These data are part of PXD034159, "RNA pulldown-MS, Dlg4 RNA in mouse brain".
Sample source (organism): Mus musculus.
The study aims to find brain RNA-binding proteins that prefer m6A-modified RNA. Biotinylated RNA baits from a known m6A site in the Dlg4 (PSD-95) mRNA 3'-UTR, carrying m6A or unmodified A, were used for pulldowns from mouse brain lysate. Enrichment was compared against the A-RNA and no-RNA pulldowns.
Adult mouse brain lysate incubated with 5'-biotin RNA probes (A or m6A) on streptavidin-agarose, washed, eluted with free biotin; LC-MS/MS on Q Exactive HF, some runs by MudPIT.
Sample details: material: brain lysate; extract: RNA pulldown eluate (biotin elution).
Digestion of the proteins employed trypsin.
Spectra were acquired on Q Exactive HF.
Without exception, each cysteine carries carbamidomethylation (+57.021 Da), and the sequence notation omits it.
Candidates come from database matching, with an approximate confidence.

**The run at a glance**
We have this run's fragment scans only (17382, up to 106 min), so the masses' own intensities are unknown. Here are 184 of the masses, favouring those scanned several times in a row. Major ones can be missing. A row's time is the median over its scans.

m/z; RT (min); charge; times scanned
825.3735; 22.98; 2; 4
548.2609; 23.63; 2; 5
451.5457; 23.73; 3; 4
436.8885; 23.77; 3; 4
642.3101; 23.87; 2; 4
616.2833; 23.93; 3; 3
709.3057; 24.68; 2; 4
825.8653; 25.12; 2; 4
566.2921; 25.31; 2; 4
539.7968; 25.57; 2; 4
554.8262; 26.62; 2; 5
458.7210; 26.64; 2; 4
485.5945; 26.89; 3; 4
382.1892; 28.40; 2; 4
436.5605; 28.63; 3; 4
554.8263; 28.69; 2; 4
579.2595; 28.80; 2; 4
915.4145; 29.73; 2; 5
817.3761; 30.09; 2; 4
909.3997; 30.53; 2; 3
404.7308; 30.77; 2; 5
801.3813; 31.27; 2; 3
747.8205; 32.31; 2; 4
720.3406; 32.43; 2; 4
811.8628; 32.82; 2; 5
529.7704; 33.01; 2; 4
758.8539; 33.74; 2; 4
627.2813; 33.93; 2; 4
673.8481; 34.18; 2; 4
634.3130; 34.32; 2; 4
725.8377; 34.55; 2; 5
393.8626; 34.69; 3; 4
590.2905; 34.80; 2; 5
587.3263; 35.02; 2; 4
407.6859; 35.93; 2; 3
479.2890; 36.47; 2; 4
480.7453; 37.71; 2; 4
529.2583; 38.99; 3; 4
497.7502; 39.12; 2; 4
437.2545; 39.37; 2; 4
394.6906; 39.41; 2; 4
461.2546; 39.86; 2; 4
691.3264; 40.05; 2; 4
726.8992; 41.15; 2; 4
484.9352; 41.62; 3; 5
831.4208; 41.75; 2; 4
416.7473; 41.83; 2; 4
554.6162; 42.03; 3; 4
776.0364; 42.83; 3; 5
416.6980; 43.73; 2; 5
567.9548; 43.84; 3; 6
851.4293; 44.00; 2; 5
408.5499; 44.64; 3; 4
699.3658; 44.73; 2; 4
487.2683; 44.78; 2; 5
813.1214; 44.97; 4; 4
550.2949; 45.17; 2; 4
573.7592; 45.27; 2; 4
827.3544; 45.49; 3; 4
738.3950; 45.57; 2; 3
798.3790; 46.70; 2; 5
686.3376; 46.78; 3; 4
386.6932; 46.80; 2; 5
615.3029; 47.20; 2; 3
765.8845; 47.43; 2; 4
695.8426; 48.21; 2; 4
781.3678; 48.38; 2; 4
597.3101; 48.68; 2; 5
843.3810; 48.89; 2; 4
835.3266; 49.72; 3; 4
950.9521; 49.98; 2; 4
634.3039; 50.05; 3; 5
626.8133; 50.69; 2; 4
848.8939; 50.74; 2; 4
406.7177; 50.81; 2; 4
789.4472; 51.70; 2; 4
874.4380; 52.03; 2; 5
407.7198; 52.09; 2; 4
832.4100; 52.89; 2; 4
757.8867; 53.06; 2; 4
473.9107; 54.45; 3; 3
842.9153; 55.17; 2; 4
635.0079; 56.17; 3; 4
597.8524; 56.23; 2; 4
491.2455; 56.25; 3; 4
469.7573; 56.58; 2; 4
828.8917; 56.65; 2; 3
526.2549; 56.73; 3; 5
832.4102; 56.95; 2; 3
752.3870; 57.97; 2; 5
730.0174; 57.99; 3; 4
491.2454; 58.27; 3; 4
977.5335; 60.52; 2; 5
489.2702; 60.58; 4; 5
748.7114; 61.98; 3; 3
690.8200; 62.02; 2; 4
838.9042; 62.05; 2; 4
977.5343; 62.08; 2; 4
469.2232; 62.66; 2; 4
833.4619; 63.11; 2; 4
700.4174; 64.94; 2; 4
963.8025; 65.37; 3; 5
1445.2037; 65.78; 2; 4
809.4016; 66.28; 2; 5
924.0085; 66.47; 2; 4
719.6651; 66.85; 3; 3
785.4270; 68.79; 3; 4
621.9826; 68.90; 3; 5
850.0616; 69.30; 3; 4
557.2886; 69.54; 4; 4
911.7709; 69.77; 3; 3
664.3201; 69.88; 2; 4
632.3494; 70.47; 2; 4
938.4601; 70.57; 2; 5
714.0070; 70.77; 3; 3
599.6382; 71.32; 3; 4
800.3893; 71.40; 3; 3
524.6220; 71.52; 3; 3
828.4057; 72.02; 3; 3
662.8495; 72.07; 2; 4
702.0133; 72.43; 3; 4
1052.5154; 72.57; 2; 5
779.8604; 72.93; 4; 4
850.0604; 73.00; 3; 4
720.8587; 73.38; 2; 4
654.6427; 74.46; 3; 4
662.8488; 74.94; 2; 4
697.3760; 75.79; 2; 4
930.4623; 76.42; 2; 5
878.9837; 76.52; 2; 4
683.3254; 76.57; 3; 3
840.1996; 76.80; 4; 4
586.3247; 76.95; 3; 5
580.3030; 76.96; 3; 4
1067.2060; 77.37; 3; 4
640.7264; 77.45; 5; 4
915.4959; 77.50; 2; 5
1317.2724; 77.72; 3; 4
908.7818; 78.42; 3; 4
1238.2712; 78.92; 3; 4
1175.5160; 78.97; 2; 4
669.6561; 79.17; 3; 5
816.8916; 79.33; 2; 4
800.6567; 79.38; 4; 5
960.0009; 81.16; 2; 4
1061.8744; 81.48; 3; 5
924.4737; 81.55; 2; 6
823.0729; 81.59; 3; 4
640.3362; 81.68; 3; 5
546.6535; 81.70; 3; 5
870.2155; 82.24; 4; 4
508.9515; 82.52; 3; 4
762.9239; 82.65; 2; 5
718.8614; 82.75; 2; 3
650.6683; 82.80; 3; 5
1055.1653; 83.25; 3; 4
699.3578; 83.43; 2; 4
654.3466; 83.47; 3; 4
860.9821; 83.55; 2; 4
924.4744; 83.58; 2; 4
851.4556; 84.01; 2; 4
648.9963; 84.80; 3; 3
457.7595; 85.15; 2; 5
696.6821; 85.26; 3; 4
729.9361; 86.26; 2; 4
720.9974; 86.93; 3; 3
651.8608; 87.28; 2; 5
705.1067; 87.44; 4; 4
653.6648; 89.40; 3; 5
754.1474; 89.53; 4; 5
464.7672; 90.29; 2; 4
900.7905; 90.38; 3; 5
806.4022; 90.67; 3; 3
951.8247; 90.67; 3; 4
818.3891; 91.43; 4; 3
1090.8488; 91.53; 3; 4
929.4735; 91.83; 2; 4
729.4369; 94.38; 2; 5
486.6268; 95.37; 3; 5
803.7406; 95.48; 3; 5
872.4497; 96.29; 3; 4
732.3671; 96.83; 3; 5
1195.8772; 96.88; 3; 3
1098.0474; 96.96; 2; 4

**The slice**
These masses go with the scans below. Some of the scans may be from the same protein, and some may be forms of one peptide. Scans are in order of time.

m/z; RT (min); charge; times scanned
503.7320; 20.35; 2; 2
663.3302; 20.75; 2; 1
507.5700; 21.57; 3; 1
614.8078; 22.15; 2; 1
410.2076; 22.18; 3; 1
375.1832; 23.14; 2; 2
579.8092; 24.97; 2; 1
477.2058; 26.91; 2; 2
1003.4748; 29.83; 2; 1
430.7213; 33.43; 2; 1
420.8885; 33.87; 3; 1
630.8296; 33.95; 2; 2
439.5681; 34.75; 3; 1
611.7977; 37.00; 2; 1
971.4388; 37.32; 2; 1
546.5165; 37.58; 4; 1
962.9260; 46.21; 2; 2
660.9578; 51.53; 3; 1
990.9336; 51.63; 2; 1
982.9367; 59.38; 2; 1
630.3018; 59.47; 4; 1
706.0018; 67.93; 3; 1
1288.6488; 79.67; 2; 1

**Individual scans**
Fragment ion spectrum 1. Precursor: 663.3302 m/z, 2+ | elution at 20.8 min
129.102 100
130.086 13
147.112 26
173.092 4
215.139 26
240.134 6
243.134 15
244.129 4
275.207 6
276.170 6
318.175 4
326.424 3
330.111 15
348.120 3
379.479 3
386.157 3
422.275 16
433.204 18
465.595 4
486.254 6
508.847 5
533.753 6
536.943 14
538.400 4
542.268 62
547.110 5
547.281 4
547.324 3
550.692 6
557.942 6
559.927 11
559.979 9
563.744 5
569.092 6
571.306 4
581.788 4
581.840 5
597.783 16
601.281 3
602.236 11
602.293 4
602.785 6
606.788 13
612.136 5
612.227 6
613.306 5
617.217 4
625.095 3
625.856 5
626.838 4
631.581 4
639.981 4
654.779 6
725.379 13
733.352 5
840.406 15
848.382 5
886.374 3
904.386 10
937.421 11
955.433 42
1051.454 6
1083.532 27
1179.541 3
Peptide matches:
1) LEKDDSTDFKK: 99%
Source protein: Protein phosphatase 1 regulatory subunit 12A (Ppp1r12a, Q9DBR7)
Identified fragments:
y1: 147.112
y2: 275.207
y3: 422.275
y6: 725.379
y7: 840.406
y8: 955.433
y9: 1083.532
y9^2+: 542.268
y10^2+: 606.788
b2: 243.134
b4: 486.254
b5: 601.281
b8: 904.386
b9: 1051.454
b10: 1179.541
y1-H2O: 129.102
y1-NH3: 130.086
y8-H2O: 937.421
y9-NH3^2+: 533.753
y10-H2O^2+: 597.783
b8-H2O: 886.374
a2: 215.139
int KD: 244.129
int FK: 276.170

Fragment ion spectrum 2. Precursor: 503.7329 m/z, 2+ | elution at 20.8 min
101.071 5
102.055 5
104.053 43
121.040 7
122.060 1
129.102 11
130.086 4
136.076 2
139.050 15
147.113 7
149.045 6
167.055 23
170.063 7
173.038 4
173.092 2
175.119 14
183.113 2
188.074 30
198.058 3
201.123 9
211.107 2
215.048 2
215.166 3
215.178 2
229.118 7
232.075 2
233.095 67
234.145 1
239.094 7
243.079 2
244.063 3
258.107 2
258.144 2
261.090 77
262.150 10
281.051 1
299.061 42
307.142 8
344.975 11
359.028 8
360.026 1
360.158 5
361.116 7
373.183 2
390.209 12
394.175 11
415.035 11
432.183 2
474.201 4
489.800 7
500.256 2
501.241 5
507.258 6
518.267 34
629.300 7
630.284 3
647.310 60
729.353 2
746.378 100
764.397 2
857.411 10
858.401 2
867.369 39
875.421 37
Peptide matches:
1) MEVEQQSR: 99%
Source protein: Unconventional myosin-XVIIIa (Myo18a, Q9JMH9)
Identified fragments:
y1: 175.119
y2: 262.150
y3: 390.209
y4: 518.267
y5: 647.310
y6: 746.378
y7: 875.421
b2: 261.090
b3: 360.158
y3-NH3: 373.183
y4-H2O: 500.256
y4-NH3: 501.241
y5-H2O: 629.300
y5-NH3: 630.284
y6-NH3: 729.353
y7-H2O: 857.411
y7-NH3: 858.401
b2-H2O: 243.079
a2: 233.095
int EV-CO: 201.123
int EV-H2O: 211.107
int EV: 229.118
int EQ: 258.107
Imm-Q: 101.071
Imm-E: 102.055
Imm-M: 104.053

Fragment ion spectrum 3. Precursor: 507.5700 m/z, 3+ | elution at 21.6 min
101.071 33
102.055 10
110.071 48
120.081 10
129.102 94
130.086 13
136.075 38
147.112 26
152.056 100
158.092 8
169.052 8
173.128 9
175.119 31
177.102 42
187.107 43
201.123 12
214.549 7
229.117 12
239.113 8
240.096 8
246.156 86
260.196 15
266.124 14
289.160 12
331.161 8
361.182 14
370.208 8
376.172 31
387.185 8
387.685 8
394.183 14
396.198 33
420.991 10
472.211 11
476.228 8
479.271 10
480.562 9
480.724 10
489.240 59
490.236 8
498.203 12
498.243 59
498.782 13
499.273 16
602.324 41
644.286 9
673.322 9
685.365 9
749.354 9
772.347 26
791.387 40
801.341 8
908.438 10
Peptide matches:
1) KEEEQQM(ox)LQDAR: 99%
Source protein: Protein phosphatase 1 regulatory subunit 12B (Ppp1r12b, Q8BG95)
Identified fragments:
y1: 175.119
y2: 246.156
y3: 361.182
y4: 489.240
y5: 602.324
y6: 749.354
b3: 387.185
b5: 644.286
b6: 772.347
y1-NH3: 158.092
y4-NH3: 472.211
y6-CH4SO: 685.365
Imm-Q: 101.071
Imm-E: 102.055

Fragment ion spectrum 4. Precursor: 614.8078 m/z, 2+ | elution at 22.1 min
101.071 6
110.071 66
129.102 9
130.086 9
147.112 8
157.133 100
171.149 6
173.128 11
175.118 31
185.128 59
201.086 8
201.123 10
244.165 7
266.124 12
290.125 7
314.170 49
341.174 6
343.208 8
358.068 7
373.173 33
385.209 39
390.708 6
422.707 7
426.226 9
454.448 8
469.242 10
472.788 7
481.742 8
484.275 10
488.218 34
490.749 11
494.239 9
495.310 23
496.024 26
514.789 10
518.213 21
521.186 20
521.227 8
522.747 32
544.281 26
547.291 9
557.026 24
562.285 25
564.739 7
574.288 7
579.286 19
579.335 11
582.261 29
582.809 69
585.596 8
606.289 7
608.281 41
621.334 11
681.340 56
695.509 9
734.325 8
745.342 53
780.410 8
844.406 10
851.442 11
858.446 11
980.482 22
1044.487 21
Peptide matches:
1) AIEAVHNTAM(ox)R: 99%
Source protein: NCK-interacting protein with SH3 domain (Nckipsd, Q9ESJ4)
Identified fragments:
y1: 175.118
y4: 494.239
y5: 608.281
y6: 745.342
y6^2+: 373.173
y7: 844.406
y7^2+: 422.707
y9: 1044.487
y9^2+: 522.747
y10^2+: 579.286
b2: 185.128
b3: 314.170
b4: 385.209
b5: 484.275
b6: 621.334
y5-CH4SO: 544.281
y6-CH4SO: 681.340
y6-CH4SO^2+: 341.174
y7-CH4SO: 780.410
y7-CH4SO^2+: 390.708
y8-CH4SO: 851.442
y9-CH4SO: 980.482
y9-CH4SO^2+: 490.749
y10-CH4SO^2+: 547.291
a2: 157.133
parent-CH4SO^2+: 582.809
parent-NH3^2+: 606.289
int EA: 201.086
Imm-H: 110.071

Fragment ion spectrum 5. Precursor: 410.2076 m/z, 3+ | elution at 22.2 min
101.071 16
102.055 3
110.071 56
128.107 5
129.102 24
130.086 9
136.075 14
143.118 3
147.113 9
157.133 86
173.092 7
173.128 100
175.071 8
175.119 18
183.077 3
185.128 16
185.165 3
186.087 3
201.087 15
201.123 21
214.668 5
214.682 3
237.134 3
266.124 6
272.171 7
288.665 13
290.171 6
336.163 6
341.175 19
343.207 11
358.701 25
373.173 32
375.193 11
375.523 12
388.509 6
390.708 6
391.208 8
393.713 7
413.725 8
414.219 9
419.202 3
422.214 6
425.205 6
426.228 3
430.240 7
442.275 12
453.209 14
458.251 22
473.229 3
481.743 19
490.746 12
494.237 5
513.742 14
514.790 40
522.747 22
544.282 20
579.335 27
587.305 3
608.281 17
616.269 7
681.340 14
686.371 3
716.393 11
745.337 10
Same neutral mass as scan 4, at another charge and at about the same time. Shared peaks include that scan's b2, y1, y4, y5, y6, y6^2+ and y9^2+.
Peptide matches:
1) AIEAVHNTAM(ox)R: 99%
Source protein: NCK-interacting protein with SH3 domain (Nckipsd, Q9ESJ4)
Identified fragments:
y1: 175.119
y4: 494.237
y5: 608.281
y6: 745.337
y6^2+: 373.173
y9^2+: 522.747
b2: 185.128
y4-CH4SO: 430.240
y5-CH4SO: 544.282
y6-CH4SO: 681.340
y6-CH4SO^2+: 341.175
y9-CH4SO^2+: 490.746
y9-H2O^2+: 513.742
a2: 157.133
int AVHN: 422.214
Imm-E: 102.055
Imm-H: 110.071
Likely co-fragmented peptide: TVIAQHHVAPR (3+, m/z 410.23): b2 201.123, y2 272.171, y3 343.207, y4 442.275, y5 579.335, y6 716.393

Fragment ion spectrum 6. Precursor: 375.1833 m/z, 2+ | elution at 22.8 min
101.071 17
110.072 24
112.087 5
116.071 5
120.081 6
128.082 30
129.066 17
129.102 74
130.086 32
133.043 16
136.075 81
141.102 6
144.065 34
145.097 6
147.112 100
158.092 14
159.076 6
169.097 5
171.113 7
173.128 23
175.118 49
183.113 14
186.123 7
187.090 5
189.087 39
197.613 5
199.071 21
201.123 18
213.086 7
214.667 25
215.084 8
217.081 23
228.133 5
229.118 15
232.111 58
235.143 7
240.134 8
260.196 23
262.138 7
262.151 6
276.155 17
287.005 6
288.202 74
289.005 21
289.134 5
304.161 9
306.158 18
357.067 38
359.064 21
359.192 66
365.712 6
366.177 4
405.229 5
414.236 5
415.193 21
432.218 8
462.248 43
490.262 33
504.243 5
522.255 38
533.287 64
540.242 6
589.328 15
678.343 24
Peptide matches:
1) DTAGVMR: 98%
Source protein: Protein phosphatase 1 regulatory subunit 12A (Ppp1r12a, Q9DBR7)
Identified fragments:
y1: 175.118
y2: 306.158
y3: 405.229
y4: 462.248
y5: 533.287
b2: 217.081
y1-NH3: 158.092
y2-NH3: 289.134
b2-H2O: 199.071
a2: 189.087
parent-H2O^2+: 366.177
int AGV: 228.133
Imm-R-NH3: 112.087

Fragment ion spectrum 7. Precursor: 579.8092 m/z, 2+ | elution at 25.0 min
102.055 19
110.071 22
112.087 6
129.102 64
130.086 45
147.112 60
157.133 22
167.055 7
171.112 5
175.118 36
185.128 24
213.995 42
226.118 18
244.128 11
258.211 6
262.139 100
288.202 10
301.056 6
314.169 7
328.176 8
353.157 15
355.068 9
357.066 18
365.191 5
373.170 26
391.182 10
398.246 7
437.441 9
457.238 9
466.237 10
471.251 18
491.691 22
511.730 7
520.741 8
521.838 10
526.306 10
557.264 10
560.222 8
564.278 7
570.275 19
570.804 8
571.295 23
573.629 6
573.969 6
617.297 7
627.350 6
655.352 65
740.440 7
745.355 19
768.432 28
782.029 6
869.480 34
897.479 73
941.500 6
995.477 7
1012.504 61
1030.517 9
Peptide matches:
1) RLQQELEDK: 99%
Source protein: Unconventional myosin-XVIIIa (Myo18a, Q9JMH9)
Identified fragments:
y1: 147.112
y2: 262.139
y3: 391.182
b3: 398.246
b4: 526.306
b5: 655.352
b5^2+: 328.176
b6: 768.432
b7: 897.479
b8: 1012.504
y1-H2O: 129.102
y1-NH3: 130.086
y2-H2O: 244.128
y3-H2O: 373.170
b8-NH3: 995.477
a6: 740.440
a7: 869.480
parent-H2O^2+: 570.804
parent-NH3^2+: 571.295
Imm-E: 102.055
Imm-R-NH3: 112.087

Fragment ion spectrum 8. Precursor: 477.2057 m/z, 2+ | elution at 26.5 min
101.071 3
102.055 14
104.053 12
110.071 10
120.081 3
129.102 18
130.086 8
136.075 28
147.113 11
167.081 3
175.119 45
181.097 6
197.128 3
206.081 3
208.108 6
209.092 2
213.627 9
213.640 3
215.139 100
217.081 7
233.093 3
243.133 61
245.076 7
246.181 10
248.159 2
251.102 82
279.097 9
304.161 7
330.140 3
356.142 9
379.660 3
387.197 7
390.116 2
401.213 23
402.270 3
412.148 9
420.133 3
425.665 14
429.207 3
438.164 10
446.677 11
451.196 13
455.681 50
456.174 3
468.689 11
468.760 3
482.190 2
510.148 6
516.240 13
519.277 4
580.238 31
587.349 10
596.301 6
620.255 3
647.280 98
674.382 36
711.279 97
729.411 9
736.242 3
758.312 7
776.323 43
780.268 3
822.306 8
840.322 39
Peptide matches:
1) LEMEM(ox)ER: 99%
Source protein: Unconventional myosin-XVIIIa (Myo18a, Q9JMH9)
Identified fragments:
y1: 175.119
y2: 304.161
y3: 451.196
y4: 580.238
y5: 711.279
y5^2+: 356.142
y6: 840.322
b2: 243.133
y3-CH4SO: 387.197
y4-CH4SO: 516.240
y5-CH4SO: 647.280
y6-CH4SO: 776.323
y6-H2O: 822.306
y6-NH3^2+: 412.148
a2: 215.139
parent-NH3^2+: 468.689
Imm-E: 102.055
Imm-M: 104.053

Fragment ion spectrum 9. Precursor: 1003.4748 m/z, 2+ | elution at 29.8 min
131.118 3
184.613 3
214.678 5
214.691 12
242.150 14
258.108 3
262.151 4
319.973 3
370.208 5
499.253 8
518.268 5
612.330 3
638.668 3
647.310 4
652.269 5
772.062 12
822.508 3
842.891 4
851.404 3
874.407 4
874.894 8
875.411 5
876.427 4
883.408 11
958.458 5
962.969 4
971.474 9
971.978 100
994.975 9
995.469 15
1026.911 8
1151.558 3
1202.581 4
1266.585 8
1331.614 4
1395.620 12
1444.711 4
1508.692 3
Relative to scan 2, the neutral mass is about 999.48 Da heavier. Recurring here: that scan's y2, y4 and y5.
Peptide matches:
1) LQQELEDKM(ox)EVEQQSR: 99%
Source protein: Unconventional myosin-XVIIIa (Myo18a, Q9JMH9)
Identified fragments:
y2: 262.151
y4: 518.268
y5: 647.310
b2: 242.150
b3: 370.208
b4: 499.253
b5: 612.330
y8-CH4SO: 958.458
parent-CH4SO^2+: 971.474

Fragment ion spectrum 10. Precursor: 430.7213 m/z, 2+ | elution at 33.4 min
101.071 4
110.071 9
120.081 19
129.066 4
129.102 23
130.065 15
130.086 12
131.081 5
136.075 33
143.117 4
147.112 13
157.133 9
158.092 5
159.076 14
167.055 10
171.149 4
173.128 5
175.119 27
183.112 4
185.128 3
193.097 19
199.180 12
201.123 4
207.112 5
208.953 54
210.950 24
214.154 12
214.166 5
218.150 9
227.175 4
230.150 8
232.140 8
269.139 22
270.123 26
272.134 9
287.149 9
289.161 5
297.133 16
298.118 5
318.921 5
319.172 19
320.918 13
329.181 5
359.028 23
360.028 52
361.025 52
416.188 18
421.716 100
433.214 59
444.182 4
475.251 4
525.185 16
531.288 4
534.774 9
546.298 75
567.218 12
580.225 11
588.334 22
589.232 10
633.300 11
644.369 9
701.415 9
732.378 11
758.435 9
Peptide matches:
1) QWLNSGR: 99%
Source protein: Protein phosphatase 1 regulatory subunit 12B (Ppp1r12b, Q8BG95)
Identified fragments:
y1: 175.119
y2: 232.140
y3: 319.172
y4: 433.214
y5: 546.298
y6: 732.378
y1-NH3: 158.092
y4-NH3: 416.188
b2-H2O: 297.133
b2-NH3: 298.118
a1: 101.071
a2: 287.149
parent-H2O^2+: 421.716

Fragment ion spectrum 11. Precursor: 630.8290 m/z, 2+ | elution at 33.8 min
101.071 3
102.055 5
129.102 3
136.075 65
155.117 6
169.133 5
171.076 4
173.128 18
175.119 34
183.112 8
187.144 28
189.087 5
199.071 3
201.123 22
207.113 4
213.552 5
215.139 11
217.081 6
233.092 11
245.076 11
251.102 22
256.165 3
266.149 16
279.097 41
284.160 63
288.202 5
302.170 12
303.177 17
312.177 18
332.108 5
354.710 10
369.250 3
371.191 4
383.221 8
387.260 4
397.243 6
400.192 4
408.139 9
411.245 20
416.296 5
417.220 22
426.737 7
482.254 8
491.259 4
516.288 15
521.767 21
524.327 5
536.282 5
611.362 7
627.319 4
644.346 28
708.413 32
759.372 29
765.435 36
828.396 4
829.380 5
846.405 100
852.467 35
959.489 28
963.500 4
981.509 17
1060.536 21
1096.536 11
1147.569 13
Peptide matches:
1) LSTLSDQVNQR: 99%
Source protein: Unconventional myosin-XVIIIa (Myo18a, Q9JMH9)
Identified fragments:
y1: 175.119
y2: 303.177
y3: 417.220
y4: 516.288
y5: 644.346
y6: 759.372
y7: 846.405
y8: 959.489
y9: 1060.536
y10: 1147.569
b2: 201.123
b3: 302.170
y3-NH3: 400.192
y5-NH3: 627.319
y7-H2O: 828.396
y7-NH3: 829.380
y9-H2O^2+: 521.767
b2-H2O: 183.112
b3-H2O: 284.160
b4-H2O: 397.243
a2: 173.128
int ST-H2O: 171.076
int TL-CO: 187.144
int ST: 189.087
int TL: 215.139
Imm-Q: 101.071

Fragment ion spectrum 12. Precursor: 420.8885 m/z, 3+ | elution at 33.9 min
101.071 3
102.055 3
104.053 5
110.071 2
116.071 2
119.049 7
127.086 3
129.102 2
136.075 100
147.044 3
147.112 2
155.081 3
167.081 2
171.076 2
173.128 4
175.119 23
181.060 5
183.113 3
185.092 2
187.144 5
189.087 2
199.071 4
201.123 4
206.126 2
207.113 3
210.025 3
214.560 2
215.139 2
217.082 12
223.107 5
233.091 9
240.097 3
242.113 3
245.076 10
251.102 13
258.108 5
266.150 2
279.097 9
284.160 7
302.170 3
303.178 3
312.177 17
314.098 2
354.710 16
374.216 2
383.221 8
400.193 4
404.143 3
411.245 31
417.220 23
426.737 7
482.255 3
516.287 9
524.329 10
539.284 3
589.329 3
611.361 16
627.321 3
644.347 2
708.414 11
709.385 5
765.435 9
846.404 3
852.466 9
Same neutral mass as scan 11, at another charge and at about the same time. Recurring here: that scan's b2, b3, y1, y2, y3, y4, y5 and y7.
Peptide matches:
1) LSTLSDQVNQR: 99%
Source protein: Unconventional myosin-XVIIIa (Myo18a, Q9JMH9)
Identified fragments:
y1: 175.119
y2: 303.178
y3: 417.220
y4: 516.287
y5: 644.347
y7: 846.404
b2: 201.123
b3: 302.170
y3-NH3: 400.193
y5-NH3: 627.321
b2-H2O: 183.113
b3-H2O: 284.160
a2: 173.128
Imm-Q: 101.071

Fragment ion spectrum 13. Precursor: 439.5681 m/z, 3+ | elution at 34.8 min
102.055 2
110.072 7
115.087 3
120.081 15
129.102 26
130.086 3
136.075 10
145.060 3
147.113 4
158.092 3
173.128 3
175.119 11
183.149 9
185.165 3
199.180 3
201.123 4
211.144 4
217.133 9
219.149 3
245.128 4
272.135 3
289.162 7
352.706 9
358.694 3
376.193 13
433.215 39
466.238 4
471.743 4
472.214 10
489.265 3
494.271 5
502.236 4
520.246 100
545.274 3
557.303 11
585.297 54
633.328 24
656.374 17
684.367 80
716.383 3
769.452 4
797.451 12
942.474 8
Peptide matches:
1) DREALVISGSGGR: 99%
Source protein: NCK-interacting protein with SH3 domain (Nckipsd, Q9ESJ4)
Identified fragments:
y1: 175.119
y3: 289.162
y4: 376.193
y5: 433.215
y6: 520.246
y7: 633.328
b2: 272.135
b4: 472.214
b5: 585.297
b6: 684.367
b7: 797.451
y1-NH3: 158.092
y6-H2O: 502.236
a5: 557.303
a6: 656.374
a7: 769.452
int SG: 145.060
int IS-CO: 173.128
int IS: 201.123
Imm-E: 102.055

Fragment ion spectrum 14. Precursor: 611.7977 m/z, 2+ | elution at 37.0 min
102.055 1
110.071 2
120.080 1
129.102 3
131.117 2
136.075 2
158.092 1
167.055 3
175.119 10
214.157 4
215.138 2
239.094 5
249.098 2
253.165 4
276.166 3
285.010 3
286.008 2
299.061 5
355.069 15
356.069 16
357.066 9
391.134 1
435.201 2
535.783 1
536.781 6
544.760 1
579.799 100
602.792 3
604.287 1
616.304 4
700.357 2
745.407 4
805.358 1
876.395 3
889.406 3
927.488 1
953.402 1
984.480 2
Peptide matches:
1) LRLEM(ox)EMER: 85%
2) other: 15%
Source protein: Unconventional myosin-XVIIIa (Myo18a, Q9JMH9)
Identified fragments:
y1: 175.119
y3: 435.201
y7: 953.402
y1-NH3: 158.092
y7-CH4SO: 889.406
b2-NH3: 253.165
b8-CH4SO: 984.480
parent-CH4SO^2+: 579.799
parent-H2O^2+: 602.792
Imm-E: 102.055

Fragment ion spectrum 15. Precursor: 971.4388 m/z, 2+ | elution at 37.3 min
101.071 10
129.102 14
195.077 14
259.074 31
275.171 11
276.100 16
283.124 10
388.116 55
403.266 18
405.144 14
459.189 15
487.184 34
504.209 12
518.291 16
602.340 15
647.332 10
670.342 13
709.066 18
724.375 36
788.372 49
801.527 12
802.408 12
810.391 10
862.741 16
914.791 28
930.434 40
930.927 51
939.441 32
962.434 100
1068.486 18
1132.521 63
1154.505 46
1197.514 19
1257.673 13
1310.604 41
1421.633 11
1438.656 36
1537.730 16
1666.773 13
Peptide matches:
1) QM(ox)EVQLEEEYEDKQK: 99%
Source protein: Unconventional myosin-XVIIIa (Myo18a, Q9JMH9)
Identified fragments:
y2: 275.171
y3: 403.266
y4: 518.291
y5: 647.332
y6: 810.391
y7: 939.441
y8: 1068.486
y9: 1197.514
y10: 1310.604
y11: 1438.656
y12: 1537.730
y13: 1666.773
b2: 276.100
b3: 405.144
b4: 504.209
y1-H2O: 129.102
y11-NH3: 1421.633
b2-NH3: 259.074
b3-NH3: 388.116
b4-NH3: 487.184
a1: 101.071
parent-H2O^2+: 962.434

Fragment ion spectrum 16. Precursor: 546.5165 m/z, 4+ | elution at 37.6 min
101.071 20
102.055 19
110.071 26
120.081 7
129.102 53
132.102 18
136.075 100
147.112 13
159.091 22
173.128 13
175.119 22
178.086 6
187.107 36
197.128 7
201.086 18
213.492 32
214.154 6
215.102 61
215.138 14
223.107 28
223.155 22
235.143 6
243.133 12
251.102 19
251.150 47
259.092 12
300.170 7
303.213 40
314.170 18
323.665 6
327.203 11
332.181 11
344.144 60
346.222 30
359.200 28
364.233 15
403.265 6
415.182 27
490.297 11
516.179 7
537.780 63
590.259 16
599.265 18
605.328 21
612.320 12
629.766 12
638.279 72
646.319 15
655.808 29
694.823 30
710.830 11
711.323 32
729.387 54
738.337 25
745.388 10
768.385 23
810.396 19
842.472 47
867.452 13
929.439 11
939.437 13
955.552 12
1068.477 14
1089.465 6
Relative to scan 15, the neutral mass is about 241.17 Da heavier. The peaks in common include scan 15's y3, y6, y7 and y8. Moved by the same mass: scan 15's b3 to 646.319 (b5 here), b4 to 745.388 (b6 here).
Peptide matches:
1) LKQM(ox)EVQLEEEYEDKQK: 99%
Source protein: Unconventional myosin-XVIIIa (Myo18a, Q9JMH9)
Identified fragments:
y1: 147.112
y3: 403.265
y6: 810.396
y7: 939.437
y8: 1068.477
y9^2+: 599.265
y10^2+: 655.808
b5: 646.319
b5^2+: 323.665
b6: 745.388
y1-H2O: 129.102
y9-H2O^2+: 590.259
y11-H2O^2+: 710.830
y11-NH3^2+: 711.323
Imm-Q: 101.071
Imm-E: 102.055
Imm-Y: 136.075
Likely co-fragmented peptide: HLLPVETQR (2+, m/z 546.81): y1 175.119, b2 251.150, b3 364.233, y6 729.387, y7 842.472, y8 955.552

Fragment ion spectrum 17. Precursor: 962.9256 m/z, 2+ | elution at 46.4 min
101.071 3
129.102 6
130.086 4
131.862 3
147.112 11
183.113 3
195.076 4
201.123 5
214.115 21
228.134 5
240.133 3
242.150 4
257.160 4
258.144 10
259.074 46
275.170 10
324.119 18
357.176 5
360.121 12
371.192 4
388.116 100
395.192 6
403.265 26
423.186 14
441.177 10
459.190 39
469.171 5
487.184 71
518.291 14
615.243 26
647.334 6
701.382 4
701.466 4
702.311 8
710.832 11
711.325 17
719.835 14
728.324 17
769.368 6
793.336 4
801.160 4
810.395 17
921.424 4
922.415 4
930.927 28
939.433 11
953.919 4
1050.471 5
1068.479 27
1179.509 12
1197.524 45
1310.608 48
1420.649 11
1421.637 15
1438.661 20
Against scan 15, the neutral mass is about 17.03 Da lighter. The peaks in common include scan 15's y4, y5, y6, y7, y8, y9, y10 and y11. Shifted by that mass: that scan's b2 to 259.074, b3 to 388.116, b4 to 487.184.
Peptide matches:
1) (pyro)-QM(ox)EVQLEEEYEDKQK: 99%
Source protein: Unconventional myosin-XVIIIa (Myo18a, Q9JMH9)
Identified fragments:
y1: 147.112
y2: 275.170
y3: 403.265
y4: 518.291
y5: 647.334
y6: 810.395
y7: 939.433
y8: 1068.479
y9: 1197.524
y10: 1310.608
y11: 1438.661
y11^2+: 719.835
y12^2+: 769.368
b2: 259.074
b3: 388.116
b4: 487.184
b5: 615.243
b6: 728.324
y1-H2O: 129.102
y1-NH3: 130.086
y2-H2O: 257.160
y2-NH3: 258.144
y7-H2O: 921.424
y7-NH3: 922.415
y8-H2O: 1050.471
y9-H2O: 1179.509
y11-H2O: 1420.649
y11-NH3: 1421.637
y11-H2O^2+: 710.832
y11-NH3^2+: 711.325
b2-CH4SO: 195.076
b3-CH4SO: 324.119
b4-CH4SO: 423.186
b4-H2O: 469.171
a3: 360.121
a4: 459.190
parent-CH4SO^2+: 930.927
parent-H2O^2+: 953.919
int VQ: 228.134
int QL: 242.150
int EVQ: 357.176
int QLE: 371.192
Imm-Q: 101.071

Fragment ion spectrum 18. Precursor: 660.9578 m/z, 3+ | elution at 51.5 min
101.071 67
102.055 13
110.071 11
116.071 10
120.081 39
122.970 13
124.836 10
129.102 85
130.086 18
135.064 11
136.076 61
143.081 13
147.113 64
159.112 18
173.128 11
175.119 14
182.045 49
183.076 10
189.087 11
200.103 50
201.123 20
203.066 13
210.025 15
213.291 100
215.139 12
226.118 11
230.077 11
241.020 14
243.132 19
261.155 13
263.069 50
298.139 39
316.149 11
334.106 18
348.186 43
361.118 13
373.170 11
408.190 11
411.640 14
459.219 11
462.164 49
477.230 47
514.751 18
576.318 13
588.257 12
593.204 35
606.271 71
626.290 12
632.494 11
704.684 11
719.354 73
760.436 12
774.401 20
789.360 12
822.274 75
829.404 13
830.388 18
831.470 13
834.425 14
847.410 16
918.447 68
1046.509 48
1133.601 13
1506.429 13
Peptide matches:
1) DM(ox)AQMNDLQAQIEESNK: 99%
Source protein: Unconventional myosin-XVIIIa (Myo18a, Q9JMH9)
Identified fragments:
y1: 147.113
y2: 261.155
y3: 348.186
y4: 477.230
y5: 606.271
y6: 719.354
y7: 847.410
y8: 918.447
y9: 1046.509
b2: 263.069
b3: 334.106
b4: 462.164
b5: 593.204
b7: 822.274
y1-H2O: 129.102
y1-NH3: 130.086
y4-H2O: 459.219
y5-H2O: 588.257
y7-H2O: 829.404
y7-NH3: 830.388
y9-H2O^2+: 514.751
int AQ: 200.103
int IE-CO: 215.139
int ND: 230.077
int IE: 243.132
int MND: 361.118
Imm-Q: 101.071
Imm-E: 102.055

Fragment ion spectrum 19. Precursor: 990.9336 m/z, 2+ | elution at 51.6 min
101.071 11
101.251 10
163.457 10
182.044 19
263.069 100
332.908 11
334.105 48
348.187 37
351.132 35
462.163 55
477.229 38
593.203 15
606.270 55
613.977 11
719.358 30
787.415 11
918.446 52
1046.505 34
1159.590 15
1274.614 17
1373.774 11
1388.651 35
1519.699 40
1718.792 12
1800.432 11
Same neutral mass as scan 18, at another charge and at about the same time. The peaks in common include scan 18's b4, b5, y3, y4, y5, y6, y8 and y9.
Peptide matches:
1) DM(ox)AQMNDLQAQIEESNK: 99%
Source protein: Unconventional myosin-XVIIIa (Myo18a, Q9JMH9)
Identified fragments:
y3: 348.187
y4: 477.229
y5: 606.270
y6: 719.358
y8: 918.446
y9: 1046.505
y10: 1159.590
y11: 1274.614
y12: 1388.651
y13: 1519.699
y15: 1718.792
b2: 263.069
b3: 334.105
b4: 462.163
b5: 593.203
Imm-Q: 101.071

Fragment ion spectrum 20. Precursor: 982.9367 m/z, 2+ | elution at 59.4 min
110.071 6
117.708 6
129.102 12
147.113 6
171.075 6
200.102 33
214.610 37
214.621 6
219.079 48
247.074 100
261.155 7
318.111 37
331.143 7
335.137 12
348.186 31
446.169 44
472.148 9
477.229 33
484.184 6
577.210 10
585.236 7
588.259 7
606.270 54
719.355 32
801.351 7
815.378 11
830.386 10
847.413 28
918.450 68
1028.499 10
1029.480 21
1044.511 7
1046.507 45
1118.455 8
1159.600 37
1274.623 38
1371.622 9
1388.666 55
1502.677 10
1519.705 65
Against scan 18, the neutral mass is about 15.99 Da lighter. Shared peaks include that scan's y2, y3, y4, y5, y6, y7, y8 and y9. Moved by the same mass: scan 18's b2 to 247.074, b3 to 318.111, b4 to 446.169, b5 to 577.210.
Peptide matches:
1) DMAQMNDLQAQIEESNK: 99%
Source protein: Unconventional myosin-XVIIIa (Myo18a, Q9JMH9)
Identified fragments:
y1: 147.113
y2: 261.155
y3: 348.186
y4: 477.229
y5: 606.270
y6: 719.355
y7: 847.413
y8: 918.450
y9: 1046.507
y10: 1159.600
y11: 1274.623
y12: 1388.666
y13: 1519.705
b2: 247.074
b3: 318.111
b4: 446.169
b5: 577.210
b10: 1118.455
y1-H2O: 129.102
y5-H2O: 588.259
y7-NH3: 830.386
y9-H2O: 1028.499
y9-NH3: 1029.480
y12-NH3: 1371.622
y13-NH3: 1502.677
y14-H2O^2+: 815.378
a2: 219.079
int AQ: 200.102
int MAQ: 331.143

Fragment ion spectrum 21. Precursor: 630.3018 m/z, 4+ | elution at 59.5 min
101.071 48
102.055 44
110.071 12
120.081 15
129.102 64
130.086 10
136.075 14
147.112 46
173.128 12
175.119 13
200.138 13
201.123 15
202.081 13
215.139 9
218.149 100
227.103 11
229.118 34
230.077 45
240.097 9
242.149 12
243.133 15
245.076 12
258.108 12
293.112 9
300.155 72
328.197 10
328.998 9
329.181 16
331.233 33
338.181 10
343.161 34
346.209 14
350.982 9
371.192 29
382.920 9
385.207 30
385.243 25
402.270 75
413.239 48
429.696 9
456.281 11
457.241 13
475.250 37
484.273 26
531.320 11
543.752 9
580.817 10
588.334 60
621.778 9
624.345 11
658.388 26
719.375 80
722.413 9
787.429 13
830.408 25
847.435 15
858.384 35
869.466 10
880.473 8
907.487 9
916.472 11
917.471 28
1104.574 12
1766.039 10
Peptide matches:
1) VKDQEEELDEQAGSIQMLEQAK: 90%
Source protein: Unconventional myosin-XVIIIa (Myo18a, Q9JMH9)
Identified fragments:
y1: 147.112
y2: 218.149
y3: 346.209
y4: 475.250
y5: 588.334
y6: 719.375
y7: 847.435
y10: 1104.574
b7: 858.384
b7^2+: 429.696
b9^2+: 543.752
y1-H2O: 129.102
y1-NH3: 130.086
y2-H2O: 200.138
y2-NH3: 201.123
y3-H2O: 328.197
y3-NH3: 329.181
y4-H2O: 457.241
y7-NH3: 830.408
int LEQ: 371.192
Imm-Q: 101.071
Imm-E: 102.055

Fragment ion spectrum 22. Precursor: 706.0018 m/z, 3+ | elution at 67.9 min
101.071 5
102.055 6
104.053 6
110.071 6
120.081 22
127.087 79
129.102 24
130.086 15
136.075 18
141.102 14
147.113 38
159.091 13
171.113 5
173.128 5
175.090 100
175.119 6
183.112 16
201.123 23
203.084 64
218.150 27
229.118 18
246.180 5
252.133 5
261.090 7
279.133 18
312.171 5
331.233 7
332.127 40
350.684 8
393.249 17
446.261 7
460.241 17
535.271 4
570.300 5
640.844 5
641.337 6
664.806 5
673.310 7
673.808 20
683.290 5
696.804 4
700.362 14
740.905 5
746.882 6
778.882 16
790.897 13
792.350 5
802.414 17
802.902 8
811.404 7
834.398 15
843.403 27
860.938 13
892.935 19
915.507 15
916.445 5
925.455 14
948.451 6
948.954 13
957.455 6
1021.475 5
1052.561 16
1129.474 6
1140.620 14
Peptide matches:
1) AMEVEM(ox)EDLHLQIDDIAK: 99%
Source protein: Unconventional myosin-XVIIIa (Myo18a, Q9JMH9)
Identified fragments:
y1: 147.113
y2: 218.150
y3: 331.233
y4: 446.261
y8: 915.507
y9: 1052.561
y11^2+: 640.844
y13^2+: 778.882
y14^2+: 843.403
y15^2+: 892.935
y16^2+: 957.455
b2: 203.084
b3: 332.127
y1-H2O: 129.102
y1-NH3: 130.086
y2-NH3: 201.123
y13-CH4SO^2+: 746.882
y14-CH4SO^2+: 811.404
y14-H2O^2+: 834.398
y15-CH4SO^2+: 860.938
y16-CH4SO^2+: 925.455
y16-H2O^2+: 948.451
y16-NH3^2+: 948.954
a2: 175.090
int EV: 229.118
int ME: 261.090
Imm-Q: 101.071
Imm-E: 102.055
Imm-M: 104.053
Imm-H: 110.071

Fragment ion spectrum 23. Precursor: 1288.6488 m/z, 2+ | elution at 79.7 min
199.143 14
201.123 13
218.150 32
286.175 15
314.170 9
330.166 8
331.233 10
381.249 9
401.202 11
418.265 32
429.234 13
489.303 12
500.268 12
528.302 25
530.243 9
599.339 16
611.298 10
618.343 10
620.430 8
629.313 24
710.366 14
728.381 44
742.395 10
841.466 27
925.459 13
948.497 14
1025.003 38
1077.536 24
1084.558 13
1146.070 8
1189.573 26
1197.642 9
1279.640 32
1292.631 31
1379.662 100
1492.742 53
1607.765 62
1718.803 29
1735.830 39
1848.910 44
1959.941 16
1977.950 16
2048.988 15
Peptide matches:
1) VVSLEAELQDISSQESKDEASLAK: 99%
Source protein: Unconventional myosin-XVIIIa (Myo18a, Q9JMH9)
Identified fragments:
y2: 218.150
y3: 331.233
y4: 418.265
y5: 489.303
y6: 618.343
y9: 948.497
y10: 1077.536
y12: 1292.631
y13: 1379.662
y14: 1492.742
y15: 1607.765
y16: 1735.830
y17: 1848.910
y18: 1977.950
y19: 2048.988
y19^2+: 1025.003
y21^2+: 1146.070
y22^2+: 1189.573
b2: 199.143
b3: 286.175
b5: 528.302
b6: 599.339
b7: 728.381
b8: 841.466
b10: 1084.558
b11: 1197.642
y2-NH3: 201.123
y16-NH3: 1718.803
y18-H2O: 1959.941
b4-H2O: 381.249
b7-H2O: 710.366
parent-H2O^2+: 1279.640
int LEA: 314.170
int SLE: 330.166
int SLEA: 401.202
int VSLE: 429.234

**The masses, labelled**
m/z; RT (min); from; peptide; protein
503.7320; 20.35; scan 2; MEVEQQSR; Myo18a
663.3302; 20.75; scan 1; LEKDDSTDFKK; Ppp1r12a
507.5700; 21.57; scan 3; KEEEQQM(ox)LQDAR; Ppp1r12b
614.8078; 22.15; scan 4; AIEAVHNTAM(ox)R; Nckipsd
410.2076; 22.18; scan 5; AIEAVHNTAM(ox)R; Nckipsd
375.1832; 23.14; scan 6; DTAGVMR; Ppp1r12a
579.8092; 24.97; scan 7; RLQQELEDK; Myo18a
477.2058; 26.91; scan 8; LEMEM(ox)ER; Myo18a
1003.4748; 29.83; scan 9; LQQELEDKM(ox)EVEQQSR; Myo18a
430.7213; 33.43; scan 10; QWLNSGR; Ppp1r12b
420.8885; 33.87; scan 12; LSTLSDQVNQR; Myo18a
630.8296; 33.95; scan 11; LSTLSDQVNQR; Myo18a
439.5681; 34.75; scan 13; DREALVISGSGGR; Nckipsd
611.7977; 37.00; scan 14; LRLEM(ox)EMER; Myo18a
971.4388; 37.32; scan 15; QM(ox)EVQLEEEYEDKQK; Myo18a
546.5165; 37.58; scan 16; LKQM(ox)EVQLEEEYEDKQK; Myo18a
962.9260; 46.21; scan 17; (pyro)-QM(ox)EVQLEEEYEDKQK; Myo18a
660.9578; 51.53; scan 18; DM(ox)AQMNDLQAQIEESNK; Myo18a
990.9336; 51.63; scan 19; DM(ox)AQMNDLQAQIEESNK; Myo18a
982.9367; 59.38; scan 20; DMAQMNDLQAQIEESNK; Myo18a
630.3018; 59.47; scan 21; VKDQEEELDEQAGSIQMLEQAK; Myo18a
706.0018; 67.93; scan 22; AMEVEM(ox)EDLHLQIDDIAK; Myo18a
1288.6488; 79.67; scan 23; VVSLEAELQDISSQESKDEASLAK; Myo18a

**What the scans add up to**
- Scans 1 and 6: 2 peptides of Protein phosphatase 1 regulatory subunit 12A (Ppp1r12a, Q9DBR7). These scans cover residues 463-469 and 923-933 of its 1029 residues.
- Scans 2, 7, 8, 9, 11, 12, 14, 15, 16, 17, 18, 19, 20, 21, 22 and 23: 12 peptides of Unconventional myosin-XVIIIa (Myo18a, Q9JMH9). These scans cover residues 1384-1400, 1512-1535, 1547-1577, 1604-1620, 1632-1642, 1704-1721 and 1768-1784 of its 2050 residues.
- Scans 3 and 10: 2 peptides of Protein phosphatase 1 regulatory subunit 12B (Ppp1r12b, Q8BG95). These scans cover residues 189-207 of its 976 residues.
- Scans 4, 5 and 13: 2 peptides of NCK-interacting protein with SH3 domain (Nckipsd, Q9ESJ4). These scans cover residues 70-80 and 183-195 of its 714 residues.